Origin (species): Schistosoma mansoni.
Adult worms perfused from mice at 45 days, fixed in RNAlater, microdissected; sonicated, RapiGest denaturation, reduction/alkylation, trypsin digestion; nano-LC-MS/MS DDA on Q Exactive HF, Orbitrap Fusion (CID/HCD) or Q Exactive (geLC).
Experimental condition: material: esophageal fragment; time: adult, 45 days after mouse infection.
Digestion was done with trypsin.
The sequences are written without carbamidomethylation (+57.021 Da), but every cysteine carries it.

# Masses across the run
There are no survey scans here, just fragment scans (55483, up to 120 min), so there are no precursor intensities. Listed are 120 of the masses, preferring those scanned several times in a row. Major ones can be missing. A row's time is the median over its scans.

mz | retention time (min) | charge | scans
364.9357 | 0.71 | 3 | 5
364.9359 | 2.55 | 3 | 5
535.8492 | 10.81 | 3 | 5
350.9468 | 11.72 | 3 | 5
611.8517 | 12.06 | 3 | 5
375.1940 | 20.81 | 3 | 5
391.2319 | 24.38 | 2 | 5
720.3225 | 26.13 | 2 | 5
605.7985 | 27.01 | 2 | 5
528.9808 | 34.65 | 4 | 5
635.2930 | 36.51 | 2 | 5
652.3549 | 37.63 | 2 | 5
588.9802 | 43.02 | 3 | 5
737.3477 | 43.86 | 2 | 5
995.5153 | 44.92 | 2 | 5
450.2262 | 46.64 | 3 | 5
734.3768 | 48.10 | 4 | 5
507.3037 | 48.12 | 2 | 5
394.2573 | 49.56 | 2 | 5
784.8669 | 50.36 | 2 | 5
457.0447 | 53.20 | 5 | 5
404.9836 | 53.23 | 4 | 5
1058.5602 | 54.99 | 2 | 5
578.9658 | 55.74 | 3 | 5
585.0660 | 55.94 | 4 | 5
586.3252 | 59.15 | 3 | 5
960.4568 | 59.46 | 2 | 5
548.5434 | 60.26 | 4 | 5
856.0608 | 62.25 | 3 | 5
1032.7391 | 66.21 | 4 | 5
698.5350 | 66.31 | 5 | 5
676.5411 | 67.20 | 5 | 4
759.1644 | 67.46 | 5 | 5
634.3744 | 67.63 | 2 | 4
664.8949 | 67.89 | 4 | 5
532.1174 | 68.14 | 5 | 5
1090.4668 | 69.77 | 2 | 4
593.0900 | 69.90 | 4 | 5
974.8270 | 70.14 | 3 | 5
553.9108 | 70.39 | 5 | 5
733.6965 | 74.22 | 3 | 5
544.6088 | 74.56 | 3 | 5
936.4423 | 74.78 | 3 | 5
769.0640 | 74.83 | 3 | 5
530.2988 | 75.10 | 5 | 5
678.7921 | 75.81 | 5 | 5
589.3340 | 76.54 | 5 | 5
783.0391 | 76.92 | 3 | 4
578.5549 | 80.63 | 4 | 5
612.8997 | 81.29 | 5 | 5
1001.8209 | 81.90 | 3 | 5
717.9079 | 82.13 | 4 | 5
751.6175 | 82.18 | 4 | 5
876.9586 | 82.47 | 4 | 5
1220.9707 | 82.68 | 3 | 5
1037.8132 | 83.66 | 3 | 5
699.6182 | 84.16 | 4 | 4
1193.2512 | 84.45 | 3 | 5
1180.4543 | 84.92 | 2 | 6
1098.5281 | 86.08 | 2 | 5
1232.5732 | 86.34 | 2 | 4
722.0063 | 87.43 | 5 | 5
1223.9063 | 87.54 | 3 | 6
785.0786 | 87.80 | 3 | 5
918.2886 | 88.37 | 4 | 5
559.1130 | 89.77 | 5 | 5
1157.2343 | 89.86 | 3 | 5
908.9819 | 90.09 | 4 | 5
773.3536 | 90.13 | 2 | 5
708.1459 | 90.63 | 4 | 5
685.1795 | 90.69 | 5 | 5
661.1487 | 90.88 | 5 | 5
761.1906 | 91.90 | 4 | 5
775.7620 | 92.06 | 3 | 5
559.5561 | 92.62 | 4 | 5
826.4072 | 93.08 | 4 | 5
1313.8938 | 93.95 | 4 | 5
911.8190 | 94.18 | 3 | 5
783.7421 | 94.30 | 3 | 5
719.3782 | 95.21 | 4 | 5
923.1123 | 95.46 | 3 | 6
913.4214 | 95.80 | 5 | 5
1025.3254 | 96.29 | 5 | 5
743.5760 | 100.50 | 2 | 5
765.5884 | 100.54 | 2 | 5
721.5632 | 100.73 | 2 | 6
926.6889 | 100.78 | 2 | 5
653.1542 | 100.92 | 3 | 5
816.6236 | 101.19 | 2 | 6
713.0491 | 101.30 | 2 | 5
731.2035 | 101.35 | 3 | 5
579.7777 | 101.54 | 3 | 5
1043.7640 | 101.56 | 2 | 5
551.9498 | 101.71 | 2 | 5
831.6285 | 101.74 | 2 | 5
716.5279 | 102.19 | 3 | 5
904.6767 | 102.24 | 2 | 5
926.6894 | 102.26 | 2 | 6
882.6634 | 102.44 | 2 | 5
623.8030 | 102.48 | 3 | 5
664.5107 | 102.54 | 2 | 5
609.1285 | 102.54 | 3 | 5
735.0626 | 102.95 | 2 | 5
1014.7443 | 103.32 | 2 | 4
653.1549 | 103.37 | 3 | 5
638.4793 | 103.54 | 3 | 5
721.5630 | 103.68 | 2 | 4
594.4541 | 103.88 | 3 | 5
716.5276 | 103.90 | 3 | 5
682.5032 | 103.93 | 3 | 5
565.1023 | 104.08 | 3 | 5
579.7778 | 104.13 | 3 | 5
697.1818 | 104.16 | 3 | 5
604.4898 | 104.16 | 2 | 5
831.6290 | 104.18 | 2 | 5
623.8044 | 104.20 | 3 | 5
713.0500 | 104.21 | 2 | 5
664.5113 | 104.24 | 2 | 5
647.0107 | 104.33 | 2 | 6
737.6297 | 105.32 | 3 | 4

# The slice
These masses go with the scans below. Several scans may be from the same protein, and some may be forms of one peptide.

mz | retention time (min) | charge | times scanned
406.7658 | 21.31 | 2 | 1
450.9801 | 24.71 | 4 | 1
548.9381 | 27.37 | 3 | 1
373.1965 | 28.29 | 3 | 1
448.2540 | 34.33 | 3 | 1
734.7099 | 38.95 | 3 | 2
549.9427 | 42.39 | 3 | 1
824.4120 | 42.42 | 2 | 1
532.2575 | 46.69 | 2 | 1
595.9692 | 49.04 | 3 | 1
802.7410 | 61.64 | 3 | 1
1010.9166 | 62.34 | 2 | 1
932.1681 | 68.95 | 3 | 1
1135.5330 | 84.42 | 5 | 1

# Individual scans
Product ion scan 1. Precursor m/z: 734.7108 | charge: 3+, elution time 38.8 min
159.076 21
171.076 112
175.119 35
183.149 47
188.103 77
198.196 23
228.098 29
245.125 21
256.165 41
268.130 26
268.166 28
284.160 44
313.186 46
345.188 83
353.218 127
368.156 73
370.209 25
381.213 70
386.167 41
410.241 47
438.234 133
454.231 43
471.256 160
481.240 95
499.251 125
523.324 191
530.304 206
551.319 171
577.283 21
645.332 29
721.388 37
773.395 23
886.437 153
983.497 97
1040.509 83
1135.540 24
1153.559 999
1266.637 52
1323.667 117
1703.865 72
Call: TGGP(+15.99)GIP(+15.99)GPIGLP(+15.99)GPP(+15.99)GADGKP(+15.99)GR [0.65]
Assignments: y1 +R = 175.119, y3 +P(+15.99)G = 345.188, y5 +GK = 530.304, y6 +D = 645.332, y8 +GA = 773.395, y9 +P(+15.99) = 886.437, y10 +P = 983.497, y11 +G = 1040.509, y12 +P(+15.99) = 1153.559, y12^2 = 577.283, y13 +L = 1266.637, y14 +G = 1323.667, y18 = 1703.865, b2 +TG = 159.076, b5 +GP(+15.99)G = 386.167, b6 +I = 499.251, y12-H2O = 1135.540, b5-H2O = 368.156, b6-H2O = 481.240, a3 = 188.103, a6 = 471.256, int(GP(+15.99)) = 171.076, int(GGP(+15.99)) = 228.098, int(P(+15.99)GP) = 268.130, int(GPI) = 268.166, int(P(+15.99)GI) = 284.160, int(IP(+15.99)GP) = 381.213, int(P(+15.99)GPIG) = 438.234, int(P(+15.99)GIP(+15.99)G) = 454.231, int(P(+15.99)GPIGL) = 551.319

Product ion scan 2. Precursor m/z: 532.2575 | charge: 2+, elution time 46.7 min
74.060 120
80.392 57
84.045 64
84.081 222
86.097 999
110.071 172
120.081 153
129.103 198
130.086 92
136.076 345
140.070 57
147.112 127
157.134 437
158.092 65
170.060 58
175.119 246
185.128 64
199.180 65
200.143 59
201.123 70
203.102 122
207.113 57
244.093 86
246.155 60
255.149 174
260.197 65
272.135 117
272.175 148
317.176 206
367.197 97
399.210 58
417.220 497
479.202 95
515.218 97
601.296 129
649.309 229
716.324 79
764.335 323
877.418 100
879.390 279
Call: WLDGLSCGR [0.90]
Assignments: y1 +R = 175.119, y4 +SCG = 479.202, y6 +GL = 649.309, y7 +D = 764.335, y8 +L = 877.418, y1-NH3 = 158.092, a2 = 272.175, Imm-L/I = 86.097
Further peaks fit a co-eluting peptide: AIYDSFGYK/2 at m/z 532.26, with y1 = 147.112, b2 = 185.128, y3 = 367.197, y5 = 601.296, y6 = 716.324, y7 = 879.390

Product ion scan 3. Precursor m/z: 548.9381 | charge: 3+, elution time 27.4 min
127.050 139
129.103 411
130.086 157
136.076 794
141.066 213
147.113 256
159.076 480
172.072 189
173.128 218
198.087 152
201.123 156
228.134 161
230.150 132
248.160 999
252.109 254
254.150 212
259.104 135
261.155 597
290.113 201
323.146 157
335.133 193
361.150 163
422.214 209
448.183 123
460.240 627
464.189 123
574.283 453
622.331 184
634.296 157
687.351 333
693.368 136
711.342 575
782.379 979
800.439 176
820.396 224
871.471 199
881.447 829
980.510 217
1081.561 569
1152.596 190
Call: ASGNYATVVAHNPDTK [0.99]
Assignments: y1 +K = 147.113, y2 +T = 248.160, y4 +PD = 460.240, y5 +N = 574.283, y6 +H = 711.342, y7 +A = 782.379, y8 +V = 881.447, y9 +V = 980.510, y10 +T = 1081.561, y11 +A = 1152.596, b2 +AS = 159.076, y1-H2O = 129.103, y1-NH3 = 130.086, y2-H2O = 230.150, b2-H2O = 141.066, b3-H2O = 198.087, int(GN) = 172.072, int(TV-CO) = 173.128, int(TV) = 201.123, int(HN) = 252.109, int(SGN) = 259.104, int(AHN) = 323.146, int(GNY) = 335.133, int(VAHN) = 422.214, int(HNPD) = 464.189, Imm-Y = 136.076

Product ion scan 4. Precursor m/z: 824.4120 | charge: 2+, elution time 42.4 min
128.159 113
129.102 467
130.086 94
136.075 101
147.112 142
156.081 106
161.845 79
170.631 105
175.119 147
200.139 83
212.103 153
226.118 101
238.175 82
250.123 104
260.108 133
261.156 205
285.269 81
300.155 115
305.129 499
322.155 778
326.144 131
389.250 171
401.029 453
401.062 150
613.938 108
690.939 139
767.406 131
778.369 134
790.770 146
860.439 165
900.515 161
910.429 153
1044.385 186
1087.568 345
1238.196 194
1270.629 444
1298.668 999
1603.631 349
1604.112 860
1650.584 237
Call: WYPNNLENLDKNK [0.99]
Assignments: y1 +K = 147.112, y2 +N = 261.156, y3 +K = 389.250, y7 = 860.439, y9 +NL = 1087.568, y11 +PN = 1298.668, y1-H2O = 129.102, y1-NH3 = 130.086, a2 = 322.155, int(PNN) = 326.144, Imm-Y = 136.075

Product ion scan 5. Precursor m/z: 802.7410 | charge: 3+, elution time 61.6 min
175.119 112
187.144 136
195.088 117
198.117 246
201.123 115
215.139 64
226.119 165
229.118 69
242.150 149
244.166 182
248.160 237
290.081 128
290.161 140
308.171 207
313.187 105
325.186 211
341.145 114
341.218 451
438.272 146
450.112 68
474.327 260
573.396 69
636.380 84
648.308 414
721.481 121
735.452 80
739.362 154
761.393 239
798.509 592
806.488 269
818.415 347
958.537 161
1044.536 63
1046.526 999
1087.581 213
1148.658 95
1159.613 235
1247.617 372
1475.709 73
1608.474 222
Call: HGIPENLGLDICECPQVLITK [0.99]
Assignments: y2 +TK = 248.160, y4 +LI = 474.327, y5 +V = 573.396, y7 +PQ = 798.509, y8 +C = 958.537, y9 +E = 1087.581, y10 +C = 1247.617, y12 +DI = 1475.709, b2 +HG = 195.088, b3 +I = 308.171, b6 +PEN = 648.308, b7 +L = 761.393, b8 +G = 818.415, b10 +LD = 1046.526, b11 +I = 1159.613, b3-H2O = 290.161, int(IT-CO) = 187.144, int(LD-CO) = 201.123, int(IT) = 215.139, int(PQ) = 226.119, int(LD) = 229.118, int(CE) = 290.081, int(PQV) = 325.186, int(PEN) = 341.145, int(QVL) = 341.218, int(PQVL) = 438.272, int(CEC) = 450.112

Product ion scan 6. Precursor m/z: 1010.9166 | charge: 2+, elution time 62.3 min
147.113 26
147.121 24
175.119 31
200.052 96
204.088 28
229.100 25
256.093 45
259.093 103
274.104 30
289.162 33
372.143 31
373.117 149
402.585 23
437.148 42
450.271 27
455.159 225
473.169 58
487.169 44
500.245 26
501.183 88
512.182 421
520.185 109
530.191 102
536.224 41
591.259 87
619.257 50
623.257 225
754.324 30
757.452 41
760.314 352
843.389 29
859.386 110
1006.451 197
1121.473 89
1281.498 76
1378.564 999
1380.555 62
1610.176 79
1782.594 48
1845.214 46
Call: unidentified

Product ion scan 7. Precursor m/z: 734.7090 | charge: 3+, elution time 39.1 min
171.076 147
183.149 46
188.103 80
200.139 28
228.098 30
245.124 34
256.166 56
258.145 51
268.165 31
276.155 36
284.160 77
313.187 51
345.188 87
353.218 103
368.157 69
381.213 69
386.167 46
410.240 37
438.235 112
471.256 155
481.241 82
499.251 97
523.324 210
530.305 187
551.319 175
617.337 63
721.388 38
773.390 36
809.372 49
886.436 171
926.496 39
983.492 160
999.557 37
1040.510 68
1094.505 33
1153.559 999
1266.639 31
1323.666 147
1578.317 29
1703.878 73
Call: TGGP(+15.99)GIP(+15.99)GPIGLP(+15.99)GPP(+15.99)GADGKP(+15.99)GR [0.35]
Assignments: y3 +P(+15.99)GR = 345.188, y5 +GK = 530.305, y8 +GAD = 773.390, y9 +P(+15.99) = 886.436, y10 +P = 983.492, y11 +G = 1040.510, y12 +P(+15.99) = 1153.559, y13 +L = 1266.639, y14 +G = 1323.666, y18 = 1703.878, b5 = 386.167, b6 +I = 499.251, b5-H2O = 368.157, b6-H2O = 481.241, a3 = 188.103, a6 = 471.256, int(GP(+15.99)) = 171.076, int(GGP(+15.99)) = 228.098, int(GPI) = 268.165, int(P(+15.99)GI) = 284.160, int(IP(+15.99)GP) = 381.213, int(P(+15.99)GPIG) = 438.235, int(P(+15.99)GPIGL) = 551.319

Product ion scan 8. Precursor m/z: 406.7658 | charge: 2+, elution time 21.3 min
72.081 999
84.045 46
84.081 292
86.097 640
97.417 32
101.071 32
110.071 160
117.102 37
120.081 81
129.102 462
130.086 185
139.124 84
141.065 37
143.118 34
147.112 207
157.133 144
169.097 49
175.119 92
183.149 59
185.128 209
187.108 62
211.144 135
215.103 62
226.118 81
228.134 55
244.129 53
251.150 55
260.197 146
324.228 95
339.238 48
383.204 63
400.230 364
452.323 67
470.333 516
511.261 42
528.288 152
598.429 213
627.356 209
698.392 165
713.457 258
Call: VDKPILK [0.99]
Assignments: y1 +K = 147.112, y2 +L = 260.197, y4 +PI = 470.333, y5 +K = 598.429, y6 +D = 713.457, b2 +VD = 215.103, y1-H2O = 129.102, y1-NH3 = 130.086, y4-H2O = 452.323, a2 = 187.108, int(PI-CO) = 183.149, int(PI) = 211.144, int(DK) = 244.129, int(PIL) = 324.228, int(KPI) = 339.238, Imm-V = 72.081, Imm-K-NH3 = 84.081, Imm-L/I = 86.097
Further peaks fit a co-eluting peptide: IAVQPQR/2 at m/z 406.24, with y1 = 175.119, b2 = 185.128, y3 = 400.230, y4 = 528.288, y5 = 627.356, y6 = 698.392

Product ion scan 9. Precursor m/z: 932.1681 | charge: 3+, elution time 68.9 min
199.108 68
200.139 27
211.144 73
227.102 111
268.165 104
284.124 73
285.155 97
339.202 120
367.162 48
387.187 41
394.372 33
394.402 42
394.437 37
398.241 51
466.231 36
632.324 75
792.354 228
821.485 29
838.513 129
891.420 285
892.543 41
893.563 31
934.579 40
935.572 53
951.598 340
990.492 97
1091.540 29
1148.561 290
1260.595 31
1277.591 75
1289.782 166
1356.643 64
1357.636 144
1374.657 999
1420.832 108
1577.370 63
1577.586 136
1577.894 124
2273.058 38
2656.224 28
Call: AKLQIGNILPIGAMPEGTVVCNLEEK [0.90]
Assignments: y5 = 632.324, y6 +C = 792.354, y7 +V = 891.420, y8 +V = 990.492, y9 +T = 1091.540, y10 +G = 1148.561, y11 +E = 1277.591, y12 +P = 1374.657, b2 +AK = 200.139, b8 = 838.513, b9 +L = 951.598, b13 = 1289.782, b14 +M = 1420.832, y3-H2O = 387.187, y12-H2O = 1356.643, y12-NH3 = 1357.636, b8-NH3 = 821.485, b9-NH3 = 934.579, int(PE-CO) = 199.108, int(LP) = 211.144, int(PE) = 227.102, int(PIG) = 268.165, int(PEG) = 284.124, int(IGN) = 285.155, int(PIGA) = 339.202, int(IGNI) = 398.241

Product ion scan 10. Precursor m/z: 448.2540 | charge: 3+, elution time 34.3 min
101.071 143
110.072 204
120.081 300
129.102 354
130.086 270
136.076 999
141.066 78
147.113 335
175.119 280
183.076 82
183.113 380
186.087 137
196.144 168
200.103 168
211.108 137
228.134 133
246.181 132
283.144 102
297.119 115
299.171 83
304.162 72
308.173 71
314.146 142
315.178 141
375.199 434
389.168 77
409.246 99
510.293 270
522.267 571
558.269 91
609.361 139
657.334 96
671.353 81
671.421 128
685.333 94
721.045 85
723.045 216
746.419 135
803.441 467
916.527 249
Call: LNAQLGHVTYVK [0.99]
Assignments: y1 +K = 147.113, y2 +V = 246.181, y3 +Y = 409.246, y4 +T = 510.293, y5 +V = 609.361, y6 +H = 746.419, y7 +G = 803.441, y8 +L = 916.527, b2 +LN = 228.134, b3 +A = 299.171, y1-H2O = 129.102, y1-NH3 = 130.086, b2-NH3 = 211.108, int(NA) = 186.087, int(AQ) = 200.103, int(LGH) = 308.173, int(NAQ) = 314.146, Imm-Q = 101.071, Imm-H = 110.072, Imm-Y = 136.076

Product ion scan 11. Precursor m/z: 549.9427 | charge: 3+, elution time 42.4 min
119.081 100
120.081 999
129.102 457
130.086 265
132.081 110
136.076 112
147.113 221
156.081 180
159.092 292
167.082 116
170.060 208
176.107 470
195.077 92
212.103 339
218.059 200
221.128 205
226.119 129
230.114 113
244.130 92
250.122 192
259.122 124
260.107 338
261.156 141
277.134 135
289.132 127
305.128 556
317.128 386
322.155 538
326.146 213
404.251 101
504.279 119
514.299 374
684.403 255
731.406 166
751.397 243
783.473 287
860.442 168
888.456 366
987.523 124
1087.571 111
The same neutral mass as scan 4, in a different charge state and at about the same time. Recurring here: scan 4's y1, y2, y7 and y9.
Call: WYPNNLENLDKNK [0.99]
Assignments: y1 +K = 147.113, y2 +N = 261.156, y4 +DK = 504.279, y6 +NL = 731.406, y7 +E = 860.442, y9 +NL = 1087.571, y1-H2O = 129.102, y1-NH3 = 130.086, y2-NH3 = 244.130, a2 = 322.155, int(PNN) = 326.146, Imm-Y = 136.076, Imm-W = 159.092

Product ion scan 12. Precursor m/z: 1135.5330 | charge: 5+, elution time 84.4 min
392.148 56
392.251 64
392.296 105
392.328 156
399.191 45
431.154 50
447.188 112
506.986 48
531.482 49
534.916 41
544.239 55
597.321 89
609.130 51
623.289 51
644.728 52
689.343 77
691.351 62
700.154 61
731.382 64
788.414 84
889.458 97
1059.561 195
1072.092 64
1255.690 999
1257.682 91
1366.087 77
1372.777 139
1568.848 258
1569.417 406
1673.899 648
Call: unidentified

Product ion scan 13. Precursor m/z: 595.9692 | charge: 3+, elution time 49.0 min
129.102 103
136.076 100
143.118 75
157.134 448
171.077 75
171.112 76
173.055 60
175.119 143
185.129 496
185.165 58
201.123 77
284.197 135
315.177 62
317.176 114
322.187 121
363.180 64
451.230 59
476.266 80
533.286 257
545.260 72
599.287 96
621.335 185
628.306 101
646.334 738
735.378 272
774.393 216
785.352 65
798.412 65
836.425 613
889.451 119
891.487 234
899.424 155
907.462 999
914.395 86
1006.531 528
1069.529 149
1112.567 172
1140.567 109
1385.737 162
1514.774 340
Call: DGVEGIRGDIGAP(+15.99)GLMGR [0.85]; alternatively DGVEGIRGDIGAPGLM(+15.99)GR [0.10]
These differ only in where the modification sits.
Assignments (best match): y1 +R = 175.119, y3 +MG = 363.180, y4 +L = 476.266, y5 +G = 533.286, y6 +P(+15.99) = 646.334, y8 +GA = 774.393, y14 = 1385.737, y15 +E = 1514.774, b2 +DG = 173.055, b9 = 899.424, b11 +IG = 1069.529, b12 +A = 1140.567, y16-H2O^2 = 798.412, a12 = 1112.567

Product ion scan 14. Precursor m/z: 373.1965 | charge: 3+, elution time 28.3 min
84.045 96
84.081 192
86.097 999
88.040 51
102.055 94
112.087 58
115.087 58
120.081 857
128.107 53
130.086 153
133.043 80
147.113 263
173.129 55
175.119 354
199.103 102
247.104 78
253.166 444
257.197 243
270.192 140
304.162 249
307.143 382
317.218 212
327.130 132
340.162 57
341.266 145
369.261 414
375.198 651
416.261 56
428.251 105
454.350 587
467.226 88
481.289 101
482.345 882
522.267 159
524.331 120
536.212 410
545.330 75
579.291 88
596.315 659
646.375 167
Call: LRPNDFAER [0.99]
Assignments: y1 +R = 175.119, y2 +E = 304.162, y3 +A = 375.198, y4 +F = 522.267, b2 +LR = 270.192, b4 +PN = 481.289, b5 +D = 596.315, b2-NH3 = 253.166, b5-NH3 = 579.291, int(PND) = 327.130, Imm-E-H2O = 84.045, Imm-L/I = 86.097, Imm-D = 88.040, Imm-E = 102.055, Imm-R-NH3 = 112.087, Imm-F = 120.081

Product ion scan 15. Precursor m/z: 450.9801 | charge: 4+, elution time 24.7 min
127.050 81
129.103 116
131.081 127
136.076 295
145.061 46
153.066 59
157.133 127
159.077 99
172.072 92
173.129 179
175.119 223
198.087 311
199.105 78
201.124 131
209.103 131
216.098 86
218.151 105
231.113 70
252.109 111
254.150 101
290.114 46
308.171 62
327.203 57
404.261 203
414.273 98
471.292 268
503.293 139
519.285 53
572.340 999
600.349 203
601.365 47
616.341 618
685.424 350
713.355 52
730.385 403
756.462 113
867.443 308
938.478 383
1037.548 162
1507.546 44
Relative to scan 3, the neutral mass is about 156.10 Da heavier. Recurring here: scan 3's b2. Moved by the same mass: that scan's y2 to 404.261 (y3 here), y4 to 616.341 (y5 here), y5 to 730.385 (y6 here), y6 to 867.443 (y7 here), y7 to 938.478 (y8 here).
Call: ASGNYATVVAHNPDTKR [0.99]
Assignments: y1 +R = 175.119, y3 +TK = 404.261, y4 +D = 519.285, y5 +P = 616.341, y6 +N = 730.385, y7 +H = 867.443, y8 +A = 938.478, y9 +V = 1037.548, b2 +AS = 159.077, b3 +G = 216.098, y6-NH3 = 713.355, b3-H2O = 198.087, a2 = 131.081, int(SG-H2O) = 127.050, int(SG) = 145.061, int(GN) = 172.072, int(TV-CO) = 173.129, int(TV) = 201.124, int(AH) = 209.103, int(HN) = 252.109, int(VAH) = 308.171, Imm-Y = 136.076

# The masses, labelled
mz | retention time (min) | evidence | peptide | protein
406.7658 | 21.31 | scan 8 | VDKPILK | Large ribosomal subunit protein uL2 (G4LY29)
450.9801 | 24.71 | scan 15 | ASGNYATVVAHNPDTKR | Large ribosomal subunit protein uL2 (G4LY29)
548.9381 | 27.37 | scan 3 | ASGNYATVVAHNPDTK | Large ribosomal subunit protein uL2 (G4LY29)
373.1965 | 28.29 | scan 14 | LRPNDFAER | Large ribosomal subunit protein uL2 (G4LY29)
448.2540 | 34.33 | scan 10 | LNAQLGHVTYVK | Putative guanine-nucleotide-exchange-factor (A0A5K4E9U7)
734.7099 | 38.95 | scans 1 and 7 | TGGP(+15.99)GIP(+15.99)GPIGLP(+15.99)GPP(+15.99)GADGKP(+15.99)GR (uncertain) | Fibrillar collagen NC1 domain-containing protein (G4VFE1), if the peptide is right
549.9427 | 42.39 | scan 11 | WYPNNLENLDKNK | Smp_200530 (G4VAQ7)
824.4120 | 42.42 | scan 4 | WYPNNLENLDKNK | Smp_200530 (G4VAQ7)
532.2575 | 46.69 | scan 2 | WLDGLSCGR | Putative guanine-nucleotide-exchange-factor (A0A5K4E9U7)
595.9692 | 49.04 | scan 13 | DGVEGIRGDIGAP(+15.99)GLMGR (site uncertain) | Fibrillar collagen NC1 domain-containing protein (G4VFE1)
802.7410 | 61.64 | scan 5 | HGIPENLGLDICECPQVLITK | Putative guanine-nucleotide-exchange-factor (A0A5K4E9U7)
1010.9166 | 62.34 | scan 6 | no label | -
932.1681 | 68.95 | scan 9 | AKLQIGNILPIGAMPEGTVVCNLEEK | Large ribosomal subunit protein uL2 (G4LY29)
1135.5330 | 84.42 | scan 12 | no label | -

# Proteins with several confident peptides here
- Scans 2, 5 and 10: 3 peptides of Putative guanine-nucleotide-exchange-factor (A0A5K4E9U7). These scans cover residues 694-705 and 772-801 of its 904 residues.
- Scans 3, 8, 9, 14 and 15: 5 peptides of Large ribosomal subunit protein uL2 (G4LY29). These scans cover residues 29-37, 94-119, 129-145 and 175-181 of its 259 residues.